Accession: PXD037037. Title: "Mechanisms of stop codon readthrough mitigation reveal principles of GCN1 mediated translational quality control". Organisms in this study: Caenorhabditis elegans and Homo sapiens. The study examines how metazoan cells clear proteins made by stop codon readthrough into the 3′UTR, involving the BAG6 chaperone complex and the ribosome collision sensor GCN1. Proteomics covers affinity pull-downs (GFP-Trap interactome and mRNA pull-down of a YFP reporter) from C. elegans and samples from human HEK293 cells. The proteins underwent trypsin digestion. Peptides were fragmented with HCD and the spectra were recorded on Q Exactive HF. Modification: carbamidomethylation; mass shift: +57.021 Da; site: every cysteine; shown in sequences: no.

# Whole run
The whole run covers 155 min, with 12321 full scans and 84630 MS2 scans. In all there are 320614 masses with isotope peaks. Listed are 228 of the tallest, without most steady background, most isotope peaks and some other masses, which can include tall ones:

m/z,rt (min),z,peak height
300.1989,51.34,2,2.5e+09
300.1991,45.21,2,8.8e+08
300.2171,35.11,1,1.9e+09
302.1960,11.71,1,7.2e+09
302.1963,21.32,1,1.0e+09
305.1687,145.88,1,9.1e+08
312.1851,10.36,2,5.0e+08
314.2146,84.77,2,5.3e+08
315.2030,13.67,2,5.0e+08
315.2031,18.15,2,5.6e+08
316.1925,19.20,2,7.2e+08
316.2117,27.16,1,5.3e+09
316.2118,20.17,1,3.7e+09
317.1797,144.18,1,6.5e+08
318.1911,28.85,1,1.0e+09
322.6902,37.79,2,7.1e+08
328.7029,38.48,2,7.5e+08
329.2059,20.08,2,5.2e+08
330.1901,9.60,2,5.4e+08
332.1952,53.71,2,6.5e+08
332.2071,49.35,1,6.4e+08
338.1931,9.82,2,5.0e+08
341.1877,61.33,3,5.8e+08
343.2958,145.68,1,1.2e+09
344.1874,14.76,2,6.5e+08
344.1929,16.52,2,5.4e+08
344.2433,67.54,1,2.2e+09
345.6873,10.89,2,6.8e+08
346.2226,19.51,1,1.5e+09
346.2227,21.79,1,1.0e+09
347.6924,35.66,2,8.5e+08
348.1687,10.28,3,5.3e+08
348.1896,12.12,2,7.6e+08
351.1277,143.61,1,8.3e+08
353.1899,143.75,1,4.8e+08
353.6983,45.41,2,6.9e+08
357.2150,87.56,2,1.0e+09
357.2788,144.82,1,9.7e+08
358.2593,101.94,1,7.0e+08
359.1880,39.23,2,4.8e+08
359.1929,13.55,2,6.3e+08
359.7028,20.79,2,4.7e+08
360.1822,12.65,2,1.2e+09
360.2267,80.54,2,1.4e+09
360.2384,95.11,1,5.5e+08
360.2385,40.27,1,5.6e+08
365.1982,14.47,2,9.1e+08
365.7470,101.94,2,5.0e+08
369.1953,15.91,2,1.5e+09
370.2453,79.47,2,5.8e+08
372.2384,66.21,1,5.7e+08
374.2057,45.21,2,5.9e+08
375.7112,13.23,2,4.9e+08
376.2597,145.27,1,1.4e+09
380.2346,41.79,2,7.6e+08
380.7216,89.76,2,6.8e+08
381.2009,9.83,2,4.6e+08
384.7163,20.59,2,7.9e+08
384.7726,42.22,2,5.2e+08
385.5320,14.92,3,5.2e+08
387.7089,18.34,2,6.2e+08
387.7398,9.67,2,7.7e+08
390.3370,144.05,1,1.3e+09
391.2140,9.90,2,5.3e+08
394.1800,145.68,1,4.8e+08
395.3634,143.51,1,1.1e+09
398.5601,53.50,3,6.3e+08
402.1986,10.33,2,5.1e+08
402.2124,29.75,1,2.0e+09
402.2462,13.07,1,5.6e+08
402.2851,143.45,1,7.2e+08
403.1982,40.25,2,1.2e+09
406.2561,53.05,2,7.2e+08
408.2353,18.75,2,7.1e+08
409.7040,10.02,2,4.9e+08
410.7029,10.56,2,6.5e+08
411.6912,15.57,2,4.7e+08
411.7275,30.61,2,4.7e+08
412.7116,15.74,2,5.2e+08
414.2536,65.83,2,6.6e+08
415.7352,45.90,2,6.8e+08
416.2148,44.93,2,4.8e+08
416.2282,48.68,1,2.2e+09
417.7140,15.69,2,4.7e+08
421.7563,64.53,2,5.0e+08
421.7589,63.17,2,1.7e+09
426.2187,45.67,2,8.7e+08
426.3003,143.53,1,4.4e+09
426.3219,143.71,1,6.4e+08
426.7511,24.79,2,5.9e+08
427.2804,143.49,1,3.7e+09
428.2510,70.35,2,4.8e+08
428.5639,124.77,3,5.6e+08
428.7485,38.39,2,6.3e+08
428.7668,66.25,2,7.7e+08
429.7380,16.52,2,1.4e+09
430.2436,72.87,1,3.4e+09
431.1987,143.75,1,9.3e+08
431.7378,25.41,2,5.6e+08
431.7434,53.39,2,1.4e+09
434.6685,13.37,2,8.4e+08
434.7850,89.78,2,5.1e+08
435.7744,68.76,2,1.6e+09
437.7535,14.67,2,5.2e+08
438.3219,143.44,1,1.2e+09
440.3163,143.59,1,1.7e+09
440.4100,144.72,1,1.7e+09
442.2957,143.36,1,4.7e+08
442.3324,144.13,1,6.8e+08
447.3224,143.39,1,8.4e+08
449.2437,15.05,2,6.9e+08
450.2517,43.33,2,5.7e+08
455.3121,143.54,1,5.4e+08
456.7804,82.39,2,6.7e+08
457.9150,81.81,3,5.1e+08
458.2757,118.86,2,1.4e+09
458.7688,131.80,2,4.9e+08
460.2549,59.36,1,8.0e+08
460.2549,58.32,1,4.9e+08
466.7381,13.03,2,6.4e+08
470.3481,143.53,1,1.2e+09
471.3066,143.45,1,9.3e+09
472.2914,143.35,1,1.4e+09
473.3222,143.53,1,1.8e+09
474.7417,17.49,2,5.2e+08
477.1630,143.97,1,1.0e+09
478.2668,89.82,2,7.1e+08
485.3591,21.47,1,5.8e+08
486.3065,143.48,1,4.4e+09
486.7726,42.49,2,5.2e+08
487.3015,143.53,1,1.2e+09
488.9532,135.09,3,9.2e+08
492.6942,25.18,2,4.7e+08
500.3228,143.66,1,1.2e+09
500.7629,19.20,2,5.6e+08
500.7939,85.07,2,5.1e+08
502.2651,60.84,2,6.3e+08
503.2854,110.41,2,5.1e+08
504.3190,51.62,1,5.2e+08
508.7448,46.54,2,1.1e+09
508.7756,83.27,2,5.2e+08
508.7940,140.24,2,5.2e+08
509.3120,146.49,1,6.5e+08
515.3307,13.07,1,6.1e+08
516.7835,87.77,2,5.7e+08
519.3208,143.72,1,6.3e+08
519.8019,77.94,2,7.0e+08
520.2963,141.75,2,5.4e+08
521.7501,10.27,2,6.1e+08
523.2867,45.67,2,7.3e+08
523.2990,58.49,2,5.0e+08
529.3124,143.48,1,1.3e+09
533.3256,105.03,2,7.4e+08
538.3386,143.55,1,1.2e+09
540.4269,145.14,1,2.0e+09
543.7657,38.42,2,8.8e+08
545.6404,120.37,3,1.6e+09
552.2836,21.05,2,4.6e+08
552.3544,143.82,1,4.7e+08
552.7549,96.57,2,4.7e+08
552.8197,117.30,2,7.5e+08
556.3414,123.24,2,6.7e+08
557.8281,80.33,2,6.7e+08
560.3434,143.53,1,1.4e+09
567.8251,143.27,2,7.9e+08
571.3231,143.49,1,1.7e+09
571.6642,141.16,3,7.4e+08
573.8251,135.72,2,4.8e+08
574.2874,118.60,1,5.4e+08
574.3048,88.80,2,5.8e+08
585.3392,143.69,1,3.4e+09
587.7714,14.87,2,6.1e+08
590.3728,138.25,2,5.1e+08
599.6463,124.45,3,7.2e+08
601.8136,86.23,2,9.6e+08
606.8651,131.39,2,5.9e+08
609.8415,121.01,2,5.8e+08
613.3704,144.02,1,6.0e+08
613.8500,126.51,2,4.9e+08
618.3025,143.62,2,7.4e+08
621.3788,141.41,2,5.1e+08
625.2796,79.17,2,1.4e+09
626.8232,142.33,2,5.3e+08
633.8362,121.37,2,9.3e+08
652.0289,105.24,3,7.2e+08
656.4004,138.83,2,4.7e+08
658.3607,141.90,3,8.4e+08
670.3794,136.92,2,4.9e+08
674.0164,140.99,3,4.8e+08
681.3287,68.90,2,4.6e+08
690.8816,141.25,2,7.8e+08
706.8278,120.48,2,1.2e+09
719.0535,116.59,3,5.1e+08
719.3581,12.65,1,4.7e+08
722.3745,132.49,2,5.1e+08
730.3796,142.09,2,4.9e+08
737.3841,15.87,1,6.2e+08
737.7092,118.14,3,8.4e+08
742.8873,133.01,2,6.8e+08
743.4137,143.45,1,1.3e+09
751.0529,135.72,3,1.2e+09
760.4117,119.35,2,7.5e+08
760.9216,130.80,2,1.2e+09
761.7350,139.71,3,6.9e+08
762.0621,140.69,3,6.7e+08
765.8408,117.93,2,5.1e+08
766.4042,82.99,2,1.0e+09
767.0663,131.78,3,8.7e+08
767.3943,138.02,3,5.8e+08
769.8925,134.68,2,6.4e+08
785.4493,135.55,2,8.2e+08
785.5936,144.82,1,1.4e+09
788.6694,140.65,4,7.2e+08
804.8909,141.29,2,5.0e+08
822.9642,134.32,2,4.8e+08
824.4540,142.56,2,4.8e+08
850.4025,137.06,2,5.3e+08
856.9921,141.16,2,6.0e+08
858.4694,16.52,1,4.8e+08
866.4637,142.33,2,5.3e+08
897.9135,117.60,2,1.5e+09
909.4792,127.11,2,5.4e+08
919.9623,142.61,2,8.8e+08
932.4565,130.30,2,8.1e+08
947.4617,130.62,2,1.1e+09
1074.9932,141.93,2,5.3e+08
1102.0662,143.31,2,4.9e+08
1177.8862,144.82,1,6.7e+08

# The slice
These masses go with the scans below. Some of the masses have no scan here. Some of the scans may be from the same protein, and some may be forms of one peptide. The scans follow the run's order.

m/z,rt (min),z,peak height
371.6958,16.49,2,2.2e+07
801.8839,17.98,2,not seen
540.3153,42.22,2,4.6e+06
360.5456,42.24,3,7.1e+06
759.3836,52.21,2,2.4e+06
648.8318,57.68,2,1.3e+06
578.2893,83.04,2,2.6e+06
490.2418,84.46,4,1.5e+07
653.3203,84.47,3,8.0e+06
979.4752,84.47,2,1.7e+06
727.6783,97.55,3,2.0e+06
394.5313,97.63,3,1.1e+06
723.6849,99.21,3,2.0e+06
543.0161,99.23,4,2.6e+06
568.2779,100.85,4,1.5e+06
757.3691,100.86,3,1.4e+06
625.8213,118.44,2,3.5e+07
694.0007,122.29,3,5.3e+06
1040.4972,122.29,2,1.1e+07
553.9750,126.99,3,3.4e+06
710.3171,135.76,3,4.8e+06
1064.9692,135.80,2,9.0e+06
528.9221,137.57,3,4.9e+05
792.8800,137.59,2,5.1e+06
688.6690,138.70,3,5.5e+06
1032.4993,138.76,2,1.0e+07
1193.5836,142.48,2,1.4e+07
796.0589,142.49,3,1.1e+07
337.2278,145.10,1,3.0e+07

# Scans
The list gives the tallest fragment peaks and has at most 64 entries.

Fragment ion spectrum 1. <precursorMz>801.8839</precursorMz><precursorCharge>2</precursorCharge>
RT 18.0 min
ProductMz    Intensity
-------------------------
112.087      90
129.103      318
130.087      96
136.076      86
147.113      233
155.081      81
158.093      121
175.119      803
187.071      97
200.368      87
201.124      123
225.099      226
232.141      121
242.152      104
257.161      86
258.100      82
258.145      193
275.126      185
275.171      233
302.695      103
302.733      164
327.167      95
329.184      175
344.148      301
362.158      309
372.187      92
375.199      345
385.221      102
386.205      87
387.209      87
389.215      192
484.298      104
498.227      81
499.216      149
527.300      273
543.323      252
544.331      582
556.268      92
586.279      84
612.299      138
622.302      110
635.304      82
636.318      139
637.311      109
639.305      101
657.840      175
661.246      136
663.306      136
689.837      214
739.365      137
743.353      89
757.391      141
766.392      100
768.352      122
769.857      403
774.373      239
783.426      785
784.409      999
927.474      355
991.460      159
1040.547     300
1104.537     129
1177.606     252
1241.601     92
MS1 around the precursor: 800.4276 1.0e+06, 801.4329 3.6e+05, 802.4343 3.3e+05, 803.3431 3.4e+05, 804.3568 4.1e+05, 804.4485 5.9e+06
Leading candidate: SHHHIGGNAALM(+15.99)ADR
Probability: 0.90
Not ruled out: none
Protein: Probable ADP-dependent glucokinase (C50D2.7, Q86S40)
Assigned peaks: imm. R-NH3 (112.087), y1-NH3 (158.093), y1 (175.119), b2 (225.099), b3-H2O (344.148), b3 (362.158), b4 (499.216), b5 (612.299), y13-CH4SO++ (657.840), y13++ (689.837), y10 (991.460), y11-CH4SO (1040.547), y11 (1104.537), y12-CH4SO (1177.606), y12 (1241.601)

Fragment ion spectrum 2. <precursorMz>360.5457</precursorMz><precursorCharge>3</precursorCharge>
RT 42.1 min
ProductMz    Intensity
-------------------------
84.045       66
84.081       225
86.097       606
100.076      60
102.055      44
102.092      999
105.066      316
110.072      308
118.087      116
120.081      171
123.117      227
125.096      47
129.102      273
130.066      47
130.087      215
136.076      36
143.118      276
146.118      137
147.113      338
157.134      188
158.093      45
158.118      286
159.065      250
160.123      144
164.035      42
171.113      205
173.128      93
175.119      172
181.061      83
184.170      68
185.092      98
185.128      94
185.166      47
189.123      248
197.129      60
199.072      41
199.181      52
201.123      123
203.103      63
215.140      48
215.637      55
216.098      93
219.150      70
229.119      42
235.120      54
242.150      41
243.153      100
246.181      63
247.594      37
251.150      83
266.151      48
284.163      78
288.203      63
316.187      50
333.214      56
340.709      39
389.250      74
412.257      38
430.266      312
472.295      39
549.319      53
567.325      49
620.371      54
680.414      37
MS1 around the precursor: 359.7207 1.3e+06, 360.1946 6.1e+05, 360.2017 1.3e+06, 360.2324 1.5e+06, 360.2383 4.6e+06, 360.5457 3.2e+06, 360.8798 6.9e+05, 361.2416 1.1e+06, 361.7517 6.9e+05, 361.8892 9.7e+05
Leading candidate: SQALLHPSVK
Probability: 0.99
Not ruled out: none
Protein: Probable ADP-dependent glucokinase (C50D2.7, Q86S40)
Assigned peaks: imm. Q-NH3 (84.045), imm. K-NH3 (84.081), imm. L/I (86.097), imm. H (110.072), y1-H2O (129.102), y1-NH3 (130.087), y1 (147.113), b2-NH3 (199.072), y4++ (215.637), b2 (216.098), y2 (246.181), y5++ (284.163), y3-NH3 (316.187), y3 (333.214), y6++ (340.709), y4-H2O (412.257), y4 (430.266), y5-H2O (549.319), y5 (567.325), y6 (680.414)

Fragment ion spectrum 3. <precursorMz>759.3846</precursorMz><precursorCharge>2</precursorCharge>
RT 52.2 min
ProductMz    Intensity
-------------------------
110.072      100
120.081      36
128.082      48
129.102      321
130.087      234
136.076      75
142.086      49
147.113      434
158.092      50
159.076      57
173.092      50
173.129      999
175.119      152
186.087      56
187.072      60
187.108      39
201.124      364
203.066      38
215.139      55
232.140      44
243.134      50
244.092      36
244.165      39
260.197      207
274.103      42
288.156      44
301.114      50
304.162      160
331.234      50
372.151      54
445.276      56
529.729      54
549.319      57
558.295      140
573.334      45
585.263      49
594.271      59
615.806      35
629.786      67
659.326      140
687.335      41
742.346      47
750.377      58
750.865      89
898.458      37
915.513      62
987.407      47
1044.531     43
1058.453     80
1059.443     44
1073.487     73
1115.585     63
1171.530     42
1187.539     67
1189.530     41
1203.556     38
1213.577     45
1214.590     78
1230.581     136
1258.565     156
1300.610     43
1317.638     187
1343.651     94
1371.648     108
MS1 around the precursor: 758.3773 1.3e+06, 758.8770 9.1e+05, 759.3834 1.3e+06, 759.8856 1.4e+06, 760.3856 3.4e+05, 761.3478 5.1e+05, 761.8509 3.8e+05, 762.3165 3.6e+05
Leading candidate: SISDAEQRGENALK
Probability: 0.99
Not ruled out: none
Protein: Keratin, type II cytoskeletal 1 (KRT1, P04264, Homo sapiens) (or a close relative), a common contaminant
Assigned peaks: y1-H2O (129.102), y1-NH3 (130.087), y1 (147.113), NA-CO internal (158.092), DA-CO internal (159.076), a2 (173.129), NA internal (186.087), DA internal (187.072), b2 (201.124), SD internal (203.066), EN internal (244.092), y2 (260.197), SDA internal (274.103), b3 (288.156), GEN internal (301.114), y3 (331.234), GENA internal (372.151), y4 (445.276), y10++ (558.295), b11-H2O++ (585.263), b11++ (594.271), y11++ (615.806), b12++ (629.786), y12++ (659.326), parent-H2O++ (750.377), parent-NH3++ (750.865), y8 (915.513), y9 (1044.531), b10 (1073.487), y10 (1115.585), b11 (1187.539), y11-NH3 (1213.577), b12 (1258.565), y12-NH3 (1300.610), y12 (1317.638), a13 (1343.651), b13 (1371.648)

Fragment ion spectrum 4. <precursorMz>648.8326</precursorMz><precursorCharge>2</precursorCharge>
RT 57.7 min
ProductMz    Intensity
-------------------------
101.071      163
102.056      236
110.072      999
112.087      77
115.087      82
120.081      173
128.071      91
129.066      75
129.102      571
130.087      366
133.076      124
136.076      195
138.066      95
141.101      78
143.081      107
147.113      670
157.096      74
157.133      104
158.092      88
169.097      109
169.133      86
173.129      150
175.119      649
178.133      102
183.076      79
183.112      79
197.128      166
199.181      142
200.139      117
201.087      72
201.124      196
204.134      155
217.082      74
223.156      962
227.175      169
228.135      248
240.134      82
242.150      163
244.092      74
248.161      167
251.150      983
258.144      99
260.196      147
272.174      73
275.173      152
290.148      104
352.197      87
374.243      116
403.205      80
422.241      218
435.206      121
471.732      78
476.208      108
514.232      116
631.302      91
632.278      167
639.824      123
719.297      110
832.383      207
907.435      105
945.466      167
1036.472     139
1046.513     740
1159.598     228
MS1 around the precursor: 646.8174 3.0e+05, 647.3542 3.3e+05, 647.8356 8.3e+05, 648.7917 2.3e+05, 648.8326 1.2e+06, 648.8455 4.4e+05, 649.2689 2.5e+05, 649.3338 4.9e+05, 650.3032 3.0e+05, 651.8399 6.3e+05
Leading candidate: HLTILNEGEDR
Probability: 0.99
Not ruled out: none
Protein: F-box domain-containing protein (C14B1.3, Q17962)
Assigned peaks: imm. E (102.056), imm. H (110.072), imm. R-NH3 (112.087), y1-NH3 (158.092), y1 (175.119), IL-CO internal (199.181), LN-CO internal (200.139), a2 (223.156), IL internal (227.175), LN internal (228.135), NE internal (244.092), b2 (251.150), y2 (290.148), b3 (352.197), y4 (476.208), parent-H2O++ (639.824), y6 (719.297), y7 (832.383), y8 (945.466), y9 (1046.513), y10 (1159.598)

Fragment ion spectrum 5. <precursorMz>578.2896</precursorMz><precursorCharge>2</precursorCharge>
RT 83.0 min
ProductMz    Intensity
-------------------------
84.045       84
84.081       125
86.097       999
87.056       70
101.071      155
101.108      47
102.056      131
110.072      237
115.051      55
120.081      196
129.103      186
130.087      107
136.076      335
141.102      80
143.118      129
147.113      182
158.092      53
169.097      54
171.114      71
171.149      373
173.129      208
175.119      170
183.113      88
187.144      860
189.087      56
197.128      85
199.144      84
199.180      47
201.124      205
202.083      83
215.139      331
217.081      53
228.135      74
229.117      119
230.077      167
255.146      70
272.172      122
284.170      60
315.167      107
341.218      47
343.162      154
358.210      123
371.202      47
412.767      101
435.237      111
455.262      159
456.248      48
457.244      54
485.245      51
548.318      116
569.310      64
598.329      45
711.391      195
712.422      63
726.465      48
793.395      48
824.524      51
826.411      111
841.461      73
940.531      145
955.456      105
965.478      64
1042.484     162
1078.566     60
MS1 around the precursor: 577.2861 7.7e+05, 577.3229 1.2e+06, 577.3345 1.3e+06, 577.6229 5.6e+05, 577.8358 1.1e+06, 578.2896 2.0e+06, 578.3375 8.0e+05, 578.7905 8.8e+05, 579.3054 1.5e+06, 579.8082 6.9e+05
Leading candidate: LSEDYLYPR
Probability: 0.99
Not ruled out: none
Protein: Mitochondrial Rho GTPase 1 (miro-1, Q94263)
Assigned peaks: imm. E-H2O (84.045), imm. L/I (86.097), imm. E (102.056), imm. Y (136.076), y1-NH3 (158.092), a2 (173.129), y1 (175.119), b2-H2O (183.113), b2 (201.124), y2-NH3 (255.146), y2 (272.172), y3 (435.237), y4 (548.318), y5 (711.391), y6 (826.411), y7 (955.456), y8 (1042.484)

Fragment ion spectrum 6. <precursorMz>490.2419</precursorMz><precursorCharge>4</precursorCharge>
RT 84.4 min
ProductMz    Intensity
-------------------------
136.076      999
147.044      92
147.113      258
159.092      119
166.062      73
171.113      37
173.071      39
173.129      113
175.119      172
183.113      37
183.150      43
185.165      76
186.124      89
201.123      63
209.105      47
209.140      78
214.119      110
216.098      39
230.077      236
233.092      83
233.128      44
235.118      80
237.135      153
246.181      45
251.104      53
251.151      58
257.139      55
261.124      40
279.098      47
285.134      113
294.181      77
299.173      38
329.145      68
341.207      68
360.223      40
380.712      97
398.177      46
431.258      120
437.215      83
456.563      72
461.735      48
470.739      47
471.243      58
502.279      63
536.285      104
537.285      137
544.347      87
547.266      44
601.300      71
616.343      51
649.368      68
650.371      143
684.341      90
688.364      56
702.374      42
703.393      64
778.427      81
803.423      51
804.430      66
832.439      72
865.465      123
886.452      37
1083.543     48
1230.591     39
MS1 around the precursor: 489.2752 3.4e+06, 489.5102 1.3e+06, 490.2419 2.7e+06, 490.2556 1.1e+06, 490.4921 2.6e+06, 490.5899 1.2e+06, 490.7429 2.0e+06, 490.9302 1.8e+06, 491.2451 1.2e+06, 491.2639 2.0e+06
Leading candidate: YDNVVHFDGETHLANVK
Probability: 0.99
Not ruled out: none
Protein: Protein TolB (tag-10, G5EG67)
Assigned peaks: imm. Y (136.076), y1 (147.113), y2 (246.181), a2 (251.104), b2 (279.098), LAN internal (299.173), DNV internal (329.145), y6++ (341.207), y3 (360.223), y4 (431.258), y12+++ (456.563), y5 (544.347), y12++ (684.341), y10 (1083.543)

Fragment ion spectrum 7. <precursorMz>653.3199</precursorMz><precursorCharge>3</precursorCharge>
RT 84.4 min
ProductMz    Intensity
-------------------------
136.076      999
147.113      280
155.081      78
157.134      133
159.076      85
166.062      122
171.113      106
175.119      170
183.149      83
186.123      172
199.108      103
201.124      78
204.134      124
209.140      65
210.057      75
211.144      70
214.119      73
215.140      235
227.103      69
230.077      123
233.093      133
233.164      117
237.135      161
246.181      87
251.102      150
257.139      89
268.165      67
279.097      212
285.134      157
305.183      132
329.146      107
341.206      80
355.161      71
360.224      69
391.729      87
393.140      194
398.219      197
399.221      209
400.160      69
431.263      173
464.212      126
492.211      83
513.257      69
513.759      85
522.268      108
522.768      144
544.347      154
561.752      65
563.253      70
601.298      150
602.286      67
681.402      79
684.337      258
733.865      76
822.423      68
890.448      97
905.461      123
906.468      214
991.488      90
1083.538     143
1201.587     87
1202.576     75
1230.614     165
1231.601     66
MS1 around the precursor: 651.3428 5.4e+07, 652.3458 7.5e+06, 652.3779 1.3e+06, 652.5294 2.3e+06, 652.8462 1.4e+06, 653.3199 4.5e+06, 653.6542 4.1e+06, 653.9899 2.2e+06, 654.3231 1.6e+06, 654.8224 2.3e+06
The same neutral mass as scan 6, in a different charge state and at about the same time. Shared peaks include that scan's y1, y2, y3, y4, y5, y6++, y10 and y12++.
Leading candidate: YDNVVHFDGETHLANVK
Probability: 0.99
Not ruled out: none
Protein: Protein TolB (tag-10, G5EG67)
Assigned peaks: imm. Y (136.076), y1 (147.113), y2 (246.181), a2 (251.102), b2 (279.097), DNV internal (329.146), y6++ (341.206), y3 (360.224), y7++ (391.729), b3 (393.140), HFD internal (400.160), y4 (431.263), a4 (464.212), b4 (492.211), y5 (544.347), y6 (681.402), y12++ (684.337), y13++ (733.865), y10 (1083.538), y11 (1230.614)

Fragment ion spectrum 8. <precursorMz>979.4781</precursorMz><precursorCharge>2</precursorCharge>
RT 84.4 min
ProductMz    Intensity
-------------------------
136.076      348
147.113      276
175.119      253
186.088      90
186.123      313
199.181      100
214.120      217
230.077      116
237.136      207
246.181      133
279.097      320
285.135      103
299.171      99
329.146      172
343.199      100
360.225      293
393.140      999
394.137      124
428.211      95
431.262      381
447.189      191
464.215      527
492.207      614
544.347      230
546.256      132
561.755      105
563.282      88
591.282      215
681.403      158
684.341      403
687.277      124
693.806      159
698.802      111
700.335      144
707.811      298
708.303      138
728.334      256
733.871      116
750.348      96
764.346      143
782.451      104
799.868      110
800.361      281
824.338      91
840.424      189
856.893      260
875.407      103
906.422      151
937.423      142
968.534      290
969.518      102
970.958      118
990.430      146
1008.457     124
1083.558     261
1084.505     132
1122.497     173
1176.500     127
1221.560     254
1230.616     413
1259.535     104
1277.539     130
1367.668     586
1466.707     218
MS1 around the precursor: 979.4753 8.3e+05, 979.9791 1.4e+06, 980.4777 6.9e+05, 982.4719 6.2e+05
The same neutral mass as scan 6, in a different charge state and at about the same time. Recurring here: that scan's b2, y1, y2, y3, y4, y5, y10 and y12++.
Leading candidate: YDNVVHFDGETHLANVK
Probability: 0.99
Not ruled out: none
Protein: Protein TolB (tag-10, G5EG67)
Assigned peaks: imm. Y (136.076), y1 (147.113), AN internal (186.088), NV-CO internal (186.123), NV internal (214.120), DN internal (230.077), VH internal (237.136), y2 (246.181), b2 (279.097), HF internal (285.135), LAN internal (299.171), DNV internal (329.146), y3-NH3 (343.199), y3 (360.225), b3 (393.140), y4 (431.262), a4 (464.215), b4 (492.207), y5 (544.347), a5 (563.282), b5 (591.282), y6 (681.403), y12++ (684.341), b12-H2O++ (698.802), b12++ (707.811), b6 (728.334), y13++ (733.871), b13++ (764.346), y7 (782.451), b14++ (799.868), y15++ (840.424), b15++ (856.893), b7 (875.407), b16++ (906.422), y9 (968.534), parent-NH3++ (970.958), b8 (990.430), y10 (1083.558), b10 (1176.500), y11 (1230.616), b11-H2O (1259.535), b11 (1277.539), y12 (1367.668)

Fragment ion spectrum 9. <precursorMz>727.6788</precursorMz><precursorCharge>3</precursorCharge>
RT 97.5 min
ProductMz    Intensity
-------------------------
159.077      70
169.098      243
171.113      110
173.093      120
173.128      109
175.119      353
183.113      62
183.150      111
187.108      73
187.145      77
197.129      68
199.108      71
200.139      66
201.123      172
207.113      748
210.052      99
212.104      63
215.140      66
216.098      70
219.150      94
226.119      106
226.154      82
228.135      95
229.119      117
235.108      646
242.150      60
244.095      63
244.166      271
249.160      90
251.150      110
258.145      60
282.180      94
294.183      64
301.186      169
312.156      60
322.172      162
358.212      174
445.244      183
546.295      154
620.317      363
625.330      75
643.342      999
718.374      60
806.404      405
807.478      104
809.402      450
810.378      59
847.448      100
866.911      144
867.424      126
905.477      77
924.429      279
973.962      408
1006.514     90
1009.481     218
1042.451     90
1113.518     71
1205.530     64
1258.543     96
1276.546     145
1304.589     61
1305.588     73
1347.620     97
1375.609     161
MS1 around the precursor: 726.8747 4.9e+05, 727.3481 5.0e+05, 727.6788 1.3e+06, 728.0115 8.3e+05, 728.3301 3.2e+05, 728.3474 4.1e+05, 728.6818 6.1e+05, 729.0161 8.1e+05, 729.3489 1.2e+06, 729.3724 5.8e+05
Leading candidate: YAVDDYREYTVYPTSGGPK
Probability: 0.99
Not ruled out: none
Protein: C2H2-type domain-containing protein (lin-38, O45950)
Assigned peaks: AV internal (171.113), TV-CO internal (173.128), TV-H2O internal (183.113), PT internal (199.108), TV internal (201.123), a2 (207.113), GGP internal (212.104), y2-H2O (226.154), b2 (235.108), y2 (244.166), y3 (301.186), y7++ (322.172), y4 (358.212), y5 (445.244), y6 (546.295), y7-H2O (625.330), y7 (643.342), y8 (806.404), y14++ (809.402), y15++ (866.911), y9 (905.477), y16++ (924.429), y17++ (973.962), y10 (1006.514), y18++ (1009.481), b10-H2O (1258.543), b10 (1276.546), a11 (1347.620), b11 (1375.609)

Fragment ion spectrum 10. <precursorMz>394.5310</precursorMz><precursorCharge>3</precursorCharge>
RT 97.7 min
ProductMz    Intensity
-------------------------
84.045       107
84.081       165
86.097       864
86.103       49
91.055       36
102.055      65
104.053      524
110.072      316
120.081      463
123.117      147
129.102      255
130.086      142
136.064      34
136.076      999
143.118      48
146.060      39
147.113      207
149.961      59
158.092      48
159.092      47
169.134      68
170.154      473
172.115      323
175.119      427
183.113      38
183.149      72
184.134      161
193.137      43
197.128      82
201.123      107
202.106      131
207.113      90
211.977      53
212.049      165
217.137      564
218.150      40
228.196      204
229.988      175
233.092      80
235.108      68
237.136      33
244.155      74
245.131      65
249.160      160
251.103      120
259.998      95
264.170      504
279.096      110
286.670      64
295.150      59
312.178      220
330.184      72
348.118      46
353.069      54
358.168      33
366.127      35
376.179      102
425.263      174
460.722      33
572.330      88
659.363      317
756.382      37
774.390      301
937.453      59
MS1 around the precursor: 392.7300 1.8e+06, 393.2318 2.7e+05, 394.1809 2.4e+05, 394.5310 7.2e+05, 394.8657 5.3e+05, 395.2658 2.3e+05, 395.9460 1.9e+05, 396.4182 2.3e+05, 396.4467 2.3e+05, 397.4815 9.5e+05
Leading candidate: MLYDSFIHR
Probability: 0.99
Not ruled out: none
Protein: C2H2-type domain-containing protein (lin-38, O45950)
Assigned peaks: imm. L/I (86.097), imm. M (104.053), imm. H (110.072), imm. F (120.081), imm. Y (136.076), y1-NH3 (158.092), y1 (175.119), SF-CO internal (207.113), a2 (217.137), SF internal (235.108), b2 (245.131), YD-CO internal (251.103), YD internal (279.096), y4++ (286.670), y2-NH3 (295.150), y2 (312.178), y5++ (330.184), YDS-H2O internal (348.118), YDS internal (366.127), y3 (425.263), y7-NH3++ (460.722), y4 (572.330), y5 (659.363), y6-H2O (756.382), y6 (774.390), y7 (937.453)

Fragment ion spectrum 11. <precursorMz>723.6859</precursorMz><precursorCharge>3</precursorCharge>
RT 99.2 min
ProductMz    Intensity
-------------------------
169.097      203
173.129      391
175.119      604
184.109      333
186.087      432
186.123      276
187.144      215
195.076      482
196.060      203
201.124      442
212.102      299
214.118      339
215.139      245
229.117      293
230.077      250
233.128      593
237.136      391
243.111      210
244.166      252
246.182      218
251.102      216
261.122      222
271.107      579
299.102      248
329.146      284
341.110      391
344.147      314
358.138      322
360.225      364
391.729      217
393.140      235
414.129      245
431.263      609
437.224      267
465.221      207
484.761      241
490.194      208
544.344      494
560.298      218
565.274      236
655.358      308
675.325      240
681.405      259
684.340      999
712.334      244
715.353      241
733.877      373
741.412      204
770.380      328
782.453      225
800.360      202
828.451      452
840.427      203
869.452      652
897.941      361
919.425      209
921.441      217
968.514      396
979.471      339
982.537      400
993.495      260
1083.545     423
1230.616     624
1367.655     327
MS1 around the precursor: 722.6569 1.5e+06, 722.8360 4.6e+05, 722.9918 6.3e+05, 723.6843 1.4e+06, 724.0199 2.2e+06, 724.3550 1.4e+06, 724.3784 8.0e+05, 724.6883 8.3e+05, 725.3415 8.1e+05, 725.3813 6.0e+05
Against scan 8, this peptide measures about 211.09 Da heavier. The peaks in common include scan 8's y7, y9, y10, y11, y12, y12++, y13++ and y15++. Moved by the same mass: scan 8's b2 to 490.194 (b4 here).
Leading candidate: NPYDNVVHFDGETHLANVK
Probability: 0.99
Not ruled out: none
Protein: Protein TolB (tag-10, G5EG67)
Assigned peaks: a2 (184.109), AN internal (186.087), NV-CO internal (186.123), b2-NH3 (195.076), b2 (212.102), NV internal (214.118), DN internal (230.077), PY-CO internal (233.128), VH internal (237.136), y2 (246.182), PY internal (261.122), DNV internal (329.146), b3-NH3 (358.138), y3 (360.225), y7++ (391.729), YDN internal (393.140), y4 (431.263), y9++ (484.761), b4 (490.194), y5 (544.344), y12-H2O++ (675.325), y6 (681.405), y12++ (684.340), y13++ (733.877), y7 (782.453), y15++ (840.427), y16++ (897.941), y9 (968.514), y17++ (979.471), y10 (1083.545), y11 (1230.616), y12 (1367.655)

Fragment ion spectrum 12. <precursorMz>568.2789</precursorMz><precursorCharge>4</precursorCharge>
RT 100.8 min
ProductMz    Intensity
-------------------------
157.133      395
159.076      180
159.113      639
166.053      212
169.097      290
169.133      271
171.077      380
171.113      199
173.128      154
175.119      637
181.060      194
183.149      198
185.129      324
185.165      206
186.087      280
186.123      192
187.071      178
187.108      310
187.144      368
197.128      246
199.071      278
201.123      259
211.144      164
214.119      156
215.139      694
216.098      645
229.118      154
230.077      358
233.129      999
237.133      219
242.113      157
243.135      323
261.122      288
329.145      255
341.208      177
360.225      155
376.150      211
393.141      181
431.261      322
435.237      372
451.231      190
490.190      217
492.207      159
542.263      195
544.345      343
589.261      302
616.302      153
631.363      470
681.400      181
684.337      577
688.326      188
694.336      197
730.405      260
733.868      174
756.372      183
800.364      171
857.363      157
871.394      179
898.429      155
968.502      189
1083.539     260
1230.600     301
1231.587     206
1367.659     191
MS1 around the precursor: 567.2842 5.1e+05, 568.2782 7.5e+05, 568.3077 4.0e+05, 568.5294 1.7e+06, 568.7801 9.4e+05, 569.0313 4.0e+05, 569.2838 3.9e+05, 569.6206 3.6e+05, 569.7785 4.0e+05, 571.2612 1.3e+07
Compared with scan 11, the neutral mass is about 101.05 Da heavier. Shared peaks include scan 11's y5, y6, y9, y10, y11, y12, y12++ and y13++.
Leading candidate: TNPYDNVVHFDGETHLANVK
Probability: 0.99
Not ruled out: none
Protein: Protein TolB (tag-10, G5EG67)
Assigned peaks: b2-NH3 (199.071), b2 (216.098), DNV internal (329.145), y6++ (341.208), y3 (360.225), PYD internal (376.150), YDN internal (393.141), y4 (431.261), NPYD internal (490.190), YDNV internal (492.207), y5 (544.345), PYDNV internal (589.261), y6 (681.400), y12++ (684.337), PYDNVV internal (688.326), y13++ (733.868), y9 (968.502), y10 (1083.539), y11 (1230.600), y12 (1367.659)

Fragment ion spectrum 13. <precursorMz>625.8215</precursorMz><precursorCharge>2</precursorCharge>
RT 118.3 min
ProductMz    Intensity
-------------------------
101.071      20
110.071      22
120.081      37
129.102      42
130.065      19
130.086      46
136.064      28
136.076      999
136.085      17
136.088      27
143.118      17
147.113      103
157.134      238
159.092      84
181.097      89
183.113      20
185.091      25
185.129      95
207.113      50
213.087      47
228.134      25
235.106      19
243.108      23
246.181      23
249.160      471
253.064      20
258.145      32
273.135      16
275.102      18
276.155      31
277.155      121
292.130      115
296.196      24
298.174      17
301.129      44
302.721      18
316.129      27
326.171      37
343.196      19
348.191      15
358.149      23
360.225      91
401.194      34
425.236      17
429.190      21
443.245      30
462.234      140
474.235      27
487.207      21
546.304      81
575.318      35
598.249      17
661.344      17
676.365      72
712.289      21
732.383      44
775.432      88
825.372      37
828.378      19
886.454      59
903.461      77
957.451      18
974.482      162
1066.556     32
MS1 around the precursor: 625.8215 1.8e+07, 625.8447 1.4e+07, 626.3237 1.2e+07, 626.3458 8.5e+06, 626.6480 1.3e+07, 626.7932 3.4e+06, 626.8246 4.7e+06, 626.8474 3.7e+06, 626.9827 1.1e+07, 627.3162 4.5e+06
Leading candidate: LYAGNWWNVK
Probability: 0.99
Not ruled out: none
Protein: Protein TolB (tag-10, G5EG67)
Assigned peaks: y1-H2O (129.102), y1-NH3 (130.086), imm. Y (136.076), y1 (147.113), imm. W (159.092), YA-CO internal (207.113), YA internal (235.106), AGN internal (243.108), y2 (246.181), a2 (249.160), NW-CO internal (273.135), b2 (277.155), YAG internal (292.130), NW internal (301.129), y3-NH3 (343.196), b3 (348.191), GNW internal (358.149), y3 (360.225), AGNW internal (429.190), NWW internal (487.207), y4 (546.304), y5 (732.383), y8-NH3 (957.451), y8 (974.482)

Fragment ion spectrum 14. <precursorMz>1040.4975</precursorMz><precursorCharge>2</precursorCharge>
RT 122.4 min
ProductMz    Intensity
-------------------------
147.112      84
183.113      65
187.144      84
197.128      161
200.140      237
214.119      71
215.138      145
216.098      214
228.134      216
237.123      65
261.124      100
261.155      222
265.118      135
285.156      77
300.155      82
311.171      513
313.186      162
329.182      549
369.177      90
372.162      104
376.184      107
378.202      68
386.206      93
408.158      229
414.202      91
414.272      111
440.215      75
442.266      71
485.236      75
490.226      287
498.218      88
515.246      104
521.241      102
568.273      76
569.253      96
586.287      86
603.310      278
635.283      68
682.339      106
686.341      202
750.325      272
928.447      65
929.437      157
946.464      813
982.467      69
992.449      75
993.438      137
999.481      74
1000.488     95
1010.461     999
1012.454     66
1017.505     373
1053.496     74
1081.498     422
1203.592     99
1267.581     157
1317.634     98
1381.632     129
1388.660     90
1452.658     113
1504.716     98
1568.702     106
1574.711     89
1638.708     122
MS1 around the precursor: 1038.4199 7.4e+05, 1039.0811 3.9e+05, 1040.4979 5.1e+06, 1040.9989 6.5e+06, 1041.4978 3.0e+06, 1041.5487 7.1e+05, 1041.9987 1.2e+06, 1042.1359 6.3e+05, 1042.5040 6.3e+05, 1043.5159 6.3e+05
Leading candidate: ITNLGEANWAPYM(+15.99)LNDNK
Probability: 0.99
Not ruled out: none
Protein: Protein TolB (tag-10, G5EG67)
Assigned peaks: y1 (147.112), a2 (187.144), b2-H2O (197.128), NL-CO internal (200.140), b2 (215.138), TN internal (216.098), NL internal (228.134), PY internal (261.124), y2 (261.155), NLG internal (285.156), LGE internal (300.155), b3-H2O (311.171), b3 (329.182), y3 (376.184), TNLG internal (386.206), PYM(+15.99) internal (408.158), a4 (414.272), b4 (442.266), y4 (490.226), PYM(+15.99)L internal (521.241), y5-NH3 (586.287), y5 (603.310), PYM(+15.99)LN internal (635.283), b7-NH3 (682.339), y8-CH4SO (946.464), b9-NH3 (982.467), y8-H2O (992.449), y8-NH3 (993.438), b9 (999.481), y8 (1010.461), y9-CH4SO (1017.505), b10-NH3 (1053.496), y9 (1081.498), y10 (1267.581), y11 (1381.632), y12-CH4SO (1388.660), y12 (1452.658), y14 (1638.708)

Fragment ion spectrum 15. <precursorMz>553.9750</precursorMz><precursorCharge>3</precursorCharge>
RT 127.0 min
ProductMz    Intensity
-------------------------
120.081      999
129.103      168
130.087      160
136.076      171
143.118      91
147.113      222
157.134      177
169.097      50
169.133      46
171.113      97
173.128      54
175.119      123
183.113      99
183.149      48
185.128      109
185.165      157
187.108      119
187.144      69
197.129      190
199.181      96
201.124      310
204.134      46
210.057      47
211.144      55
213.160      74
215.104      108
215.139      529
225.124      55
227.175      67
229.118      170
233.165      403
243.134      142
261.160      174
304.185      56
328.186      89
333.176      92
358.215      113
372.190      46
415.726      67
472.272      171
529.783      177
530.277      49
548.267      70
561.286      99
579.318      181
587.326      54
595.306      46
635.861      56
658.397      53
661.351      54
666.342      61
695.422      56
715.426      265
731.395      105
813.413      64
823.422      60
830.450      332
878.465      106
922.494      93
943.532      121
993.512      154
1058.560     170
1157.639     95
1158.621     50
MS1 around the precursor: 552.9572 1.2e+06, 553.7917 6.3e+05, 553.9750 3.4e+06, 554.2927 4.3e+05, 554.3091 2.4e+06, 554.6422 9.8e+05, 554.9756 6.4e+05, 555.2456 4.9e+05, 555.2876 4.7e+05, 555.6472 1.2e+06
Leading candidate: ELFIVDIDGQNLRK
Probability: 0.99
Not ruled out: none
Protein: Protein TolB (tag-10, G5EG67)
Assigned peaks: imm. F (120.081), y1-H2O (129.103), y1-NH3 (130.087), y1 (147.113), IV-CO internal (185.165), VD-CO internal (187.108), DI-CO internal (201.124), IV internal (213.160), VD internal (215.104), a2 (215.139), b2-H2O (225.124), DI internal (229.118), LF-CO internal (233.165), b2 (243.134), LF internal (261.160), IVD internal (328.186), y6++ (358.215), b3-H2O (372.190), y7++ (415.726), y8++ (472.272), y9++ (529.783), y10++ (579.318), y11++ (635.861), y5 (658.397), y6 (715.426), y8 (943.532), y9 (1058.560), y10 (1157.639)

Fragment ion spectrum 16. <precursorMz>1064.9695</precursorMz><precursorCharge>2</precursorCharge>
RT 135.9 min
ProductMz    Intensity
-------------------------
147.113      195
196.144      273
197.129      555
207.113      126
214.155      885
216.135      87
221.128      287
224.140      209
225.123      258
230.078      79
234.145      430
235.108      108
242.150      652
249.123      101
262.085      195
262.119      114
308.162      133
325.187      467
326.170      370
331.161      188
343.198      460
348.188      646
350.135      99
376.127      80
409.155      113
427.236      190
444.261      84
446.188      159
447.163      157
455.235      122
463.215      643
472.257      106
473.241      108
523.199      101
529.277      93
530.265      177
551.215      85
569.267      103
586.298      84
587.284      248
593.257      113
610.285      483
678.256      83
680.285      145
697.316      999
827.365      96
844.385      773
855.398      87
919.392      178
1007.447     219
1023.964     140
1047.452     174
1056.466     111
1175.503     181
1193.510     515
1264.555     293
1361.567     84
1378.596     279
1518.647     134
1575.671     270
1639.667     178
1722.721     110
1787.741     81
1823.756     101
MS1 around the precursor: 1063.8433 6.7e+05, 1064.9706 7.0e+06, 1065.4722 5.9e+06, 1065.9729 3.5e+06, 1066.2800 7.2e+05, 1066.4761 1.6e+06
Leading candidate: QLTFGGM(+15.99)NAEGYFSFDNSK
Probability: 0.99
Not ruled out: none
Protein: Protein TolB (tag-10, G5EG67)
Assigned peaks: y1 (147.113), FS-CO internal (207.113), a2 (214.155), y2-H2O (216.135), TF-CO internal (221.128), b2-H2O (224.140), b2-NH3 (225.123), DN internal (230.078), y2 (234.145), FS internal (235.108), b2 (242.150), TF internal (249.123), M(+15.99)N internal (262.085), FGG internal (262.119), b3-H2O (325.187), b3-NH3 (326.170), y3-NH3 (331.161), b3 (343.198), y3 (348.188), EGY internal (350.135), GGM(+15.99)N internal (376.127), FGGM(+15.99) internal (409.155), y4-NH3 (446.188), y4 (463.215), b4-H2O (472.257), b4-NH3 (473.241), b5-H2O (529.277), b5-NH3 (530.265), b6-H2O (586.298), b6-NH3 (587.284), y5-NH3 (593.257), y5 (610.285), y6-NH3 (680.285), y6 (697.316), y7-NH3 (827.365), y7 (844.385), b9-NH3 (919.392), y8 (1007.447), b10-H2O (1047.452), y10-H2O (1175.503), y10 (1193.510), y11 (1264.555), y12-NH3 (1361.567), y12 (1378.596), y14-CH4SO (1518.647), y15-CH4SO (1575.671), y15 (1639.667)

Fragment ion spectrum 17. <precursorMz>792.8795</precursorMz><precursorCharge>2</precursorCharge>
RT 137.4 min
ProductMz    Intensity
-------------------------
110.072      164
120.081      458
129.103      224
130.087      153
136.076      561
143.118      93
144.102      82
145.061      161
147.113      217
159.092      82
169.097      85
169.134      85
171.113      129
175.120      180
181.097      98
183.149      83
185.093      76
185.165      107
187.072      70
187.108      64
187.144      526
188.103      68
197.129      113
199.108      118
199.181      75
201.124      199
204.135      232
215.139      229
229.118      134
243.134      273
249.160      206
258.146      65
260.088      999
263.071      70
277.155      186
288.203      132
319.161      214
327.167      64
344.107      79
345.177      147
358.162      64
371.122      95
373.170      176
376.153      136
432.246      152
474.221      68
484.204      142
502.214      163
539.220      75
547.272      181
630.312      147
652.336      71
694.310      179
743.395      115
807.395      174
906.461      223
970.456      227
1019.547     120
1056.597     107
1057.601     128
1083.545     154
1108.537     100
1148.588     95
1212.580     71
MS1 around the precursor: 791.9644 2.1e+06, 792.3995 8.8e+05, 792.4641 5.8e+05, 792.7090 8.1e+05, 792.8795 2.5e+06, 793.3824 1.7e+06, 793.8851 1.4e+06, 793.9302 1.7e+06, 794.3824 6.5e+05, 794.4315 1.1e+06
Leading candidate: SGDLELYIM(+15.99)DIDGK
Probability: 0.99
Not ruled out: none
Protein: Protein TolB (tag-10, G5EG67)
Assigned peaks: y1-H2O (129.103), y1-NH3 (130.087), imm. Y (136.076), b2 (145.061), y1 (147.113), y2-NH3 (187.108), DL-CO internal (201.124), y2 (204.135), LE-CO internal (215.139), DL internal (229.118), LE internal (243.134), LY-CO internal (249.160), b3 (260.088), M(+15.99)D internal (263.071), LY internal (277.155), y3 (319.161), a4 (345.177), DLE internal (358.162), b4 (373.170), IM(+15.99)D internal (376.153), y4 (432.246), a5 (474.221), b5-H2O (484.204), b5 (502.214), YIM(+15.99)D internal (539.220), y5 (547.272), y6-CH4SO (630.312), y6 (694.310), y7-CH4SO (743.395), y7 (807.395), y8-CH4SO (906.461), y8 (970.456), y9-CH4SO (1019.547), y9 (1083.545), y10-CH4SO (1148.588), y10 (1212.580)

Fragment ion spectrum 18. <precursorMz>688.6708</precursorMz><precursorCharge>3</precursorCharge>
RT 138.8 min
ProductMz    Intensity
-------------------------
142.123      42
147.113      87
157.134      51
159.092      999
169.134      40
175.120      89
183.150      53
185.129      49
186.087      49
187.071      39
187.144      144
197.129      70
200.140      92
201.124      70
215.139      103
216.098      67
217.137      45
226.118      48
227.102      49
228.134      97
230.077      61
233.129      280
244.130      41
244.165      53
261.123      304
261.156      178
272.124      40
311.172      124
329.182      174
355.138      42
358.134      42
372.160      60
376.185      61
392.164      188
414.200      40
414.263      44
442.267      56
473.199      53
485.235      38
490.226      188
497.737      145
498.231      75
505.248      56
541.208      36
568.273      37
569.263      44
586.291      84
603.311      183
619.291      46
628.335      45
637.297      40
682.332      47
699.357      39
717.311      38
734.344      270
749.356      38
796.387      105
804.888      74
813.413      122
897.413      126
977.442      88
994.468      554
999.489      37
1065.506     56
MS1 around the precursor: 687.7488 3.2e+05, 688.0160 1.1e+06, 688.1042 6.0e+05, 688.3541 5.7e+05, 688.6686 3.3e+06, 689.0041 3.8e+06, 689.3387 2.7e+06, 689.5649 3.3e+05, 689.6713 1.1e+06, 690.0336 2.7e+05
Compared with scan 14, this peptide measures about 15.99 Da lighter. The peaks in common include scan 14's b3, b4, b9, y1, y2, y3, y4 and y5. Moved by the same mass: that scan's y8 to 994.468, y9 to 1065.506.
Leading candidate: ITNLGEANWAPYMLNDNK
Probability: 0.99
Not ruled out: none
Protein: Protein TolB (tag-10, G5EG67)
Assigned peaks: y1 (147.113), imm. W (159.092), AN internal (186.087), GE internal (187.071), a2 (187.144), b2-H2O (197.129), NL-CO internal (200.140), b2 (215.139), TN internal (216.098), NL internal (228.134), ND internal (230.077), PY-CO internal (233.129), y2-NH3 (244.130), PY internal (261.123), y2 (261.156), b3-H2O (311.172), b3 (329.182), y3 (376.185), PYM internal (392.164), NLGE internal (414.200), b4 (442.267), y4-NH3 (473.199), y4 (490.226), y8++ (497.737), PYML internal (505.248), y5 (603.311), PYMLN internal (619.291), b6 (628.335), y6 (734.344), b8-NH3 (796.387), b8 (813.413), y7 (897.413), y8-NH3 (977.442), y8 (994.468), b9 (999.489), y9 (1065.506)

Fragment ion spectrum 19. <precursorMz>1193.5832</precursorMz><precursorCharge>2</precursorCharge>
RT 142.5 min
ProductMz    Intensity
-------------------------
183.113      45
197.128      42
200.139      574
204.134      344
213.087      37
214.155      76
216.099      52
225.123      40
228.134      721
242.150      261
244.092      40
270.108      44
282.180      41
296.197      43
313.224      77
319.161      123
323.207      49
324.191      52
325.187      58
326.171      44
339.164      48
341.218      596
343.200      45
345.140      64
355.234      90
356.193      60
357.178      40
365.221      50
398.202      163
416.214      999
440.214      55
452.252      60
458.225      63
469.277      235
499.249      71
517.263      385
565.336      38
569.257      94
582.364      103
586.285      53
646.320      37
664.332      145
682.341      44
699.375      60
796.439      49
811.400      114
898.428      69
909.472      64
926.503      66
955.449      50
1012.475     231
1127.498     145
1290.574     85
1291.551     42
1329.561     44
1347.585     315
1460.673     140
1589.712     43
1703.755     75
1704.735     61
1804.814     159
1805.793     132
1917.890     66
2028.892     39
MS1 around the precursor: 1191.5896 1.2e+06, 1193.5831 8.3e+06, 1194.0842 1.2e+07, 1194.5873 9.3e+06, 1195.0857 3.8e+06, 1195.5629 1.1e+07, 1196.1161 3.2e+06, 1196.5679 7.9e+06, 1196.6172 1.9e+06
Leading candidate: NLIQITNELGYDGGSFFTPDGK
Probability: 0.99
Not ruled out: none
Protein: Protein TolB (tag-10, G5EG67)
Assigned peaks: a2 (200.139), y2 (204.134), PD internal (213.087), IQ-CO internal (214.155), TN internal (216.099), b2 (228.134), IQ internal (242.150), NE internal (244.092), PDG internal (270.108), a3 (313.224), y3 (319.161), b3-H2O (323.207), b3-NH3 (324.191), QIT-H2O internal (325.187), b3 (341.218), QIT internal (343.200), TNE internal (345.140), LIQ internal (355.234), NEL internal (357.178), y4-H2O (398.202), y4 (416.214), b4-NH3 (452.252), ITNE internal (458.225), b4 (469.277), y5-H2O (499.249), y5 (517.263), b5-NH3 (565.336), b5 (582.364), y6-H2O (646.320), y6 (664.332), y7 (811.400), y8 (898.428), b8-NH3 (909.472), b8 (926.503), y9 (955.449), y10 (1012.475), y11 (1127.498), y12 (1290.574), y13 (1347.585), y14 (1460.673), y15 (1589.712), y16 (1703.755), y17 (1804.814), y18 (1917.890)

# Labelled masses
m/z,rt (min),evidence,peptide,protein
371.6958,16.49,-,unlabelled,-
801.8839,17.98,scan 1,SHHHIGGNAALM(+15.99)ADR,C50D2.7
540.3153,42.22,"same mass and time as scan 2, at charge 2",SQALLHPSVK,C50D2.7
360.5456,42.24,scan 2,SQALLHPSVK,C50D2.7
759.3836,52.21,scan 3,SISDAEQRGENALK,"KRT1 of Homo sapiens (or a close relative), a contaminant"
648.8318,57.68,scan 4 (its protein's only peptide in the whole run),HLTILNEGEDR,C14B1.3 (rests on one peptide)
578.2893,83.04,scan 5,LSEDYLYPR,miro-1
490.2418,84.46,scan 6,YDNVVHFDGETHLANVK,tag-10
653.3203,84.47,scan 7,YDNVVHFDGETHLANVK,tag-10
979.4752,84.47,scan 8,YDNVVHFDGETHLANVK,tag-10
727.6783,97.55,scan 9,YAVDDYREYTVYPTSGGPK,lin-38
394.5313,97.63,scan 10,MLYDSFIHR,lin-38
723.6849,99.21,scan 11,NPYDNVVHFDGETHLANVK,tag-10
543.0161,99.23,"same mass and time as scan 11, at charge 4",NPYDNVVHFDGETHLANVK,tag-10
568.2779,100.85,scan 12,TNPYDNVVHFDGETHLANVK,tag-10
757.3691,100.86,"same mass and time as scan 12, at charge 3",TNPYDNVVHFDGETHLANVK,tag-10
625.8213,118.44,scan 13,LYAGNWWNVK,tag-10
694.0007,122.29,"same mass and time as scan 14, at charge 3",ITNLGEANWAPYM(+15.99)LNDNK,tag-10
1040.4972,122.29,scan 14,ITNLGEANWAPYM(+15.99)LNDNK,tag-10
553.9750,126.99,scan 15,ELFIVDIDGQNLRK,tag-10
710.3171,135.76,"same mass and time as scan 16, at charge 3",QLTFGGM(+15.99)NAEGYFSFDNSK,tag-10
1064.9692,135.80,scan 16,QLTFGGM(+15.99)NAEGYFSFDNSK,tag-10
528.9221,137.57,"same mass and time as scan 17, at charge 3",SGDLELYIM(+15.99)DIDGK,tag-10
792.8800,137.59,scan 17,SGDLELYIM(+15.99)DIDGK,tag-10
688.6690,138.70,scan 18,ITNLGEANWAPYMLNDNK,tag-10
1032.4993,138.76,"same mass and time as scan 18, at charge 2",ITNLGEANWAPYMLNDNK,tag-10
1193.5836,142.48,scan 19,NLIQITNELGYDGGSFFTPDGK,tag-10
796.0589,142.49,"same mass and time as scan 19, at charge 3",NLIQITNELGYDGGSFFTPDGK,tag-10
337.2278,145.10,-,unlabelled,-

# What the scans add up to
- Scans 1 and 2: 2 peptides of Probable ADP-dependent glucokinase (C50D2.7, Q86S40). These scans cover residues 144-158 and 178-187 of its 502 residues.
- Scans 6, 7, 8, 11, 12, 13, 14, 15, 16, 17, 18 and 19: 9 peptides of Protein TolB (tag-10, G5EG67). These scans cover residues 55-93, 147-156, 237-272 and 305-336 of its 473 residues.
- Scans 9 and 10: 2 peptides of C2H2-type domain-containing protein (lin-38, O45950). These scans cover residues 148-166 and 509-517 of its 700 residues.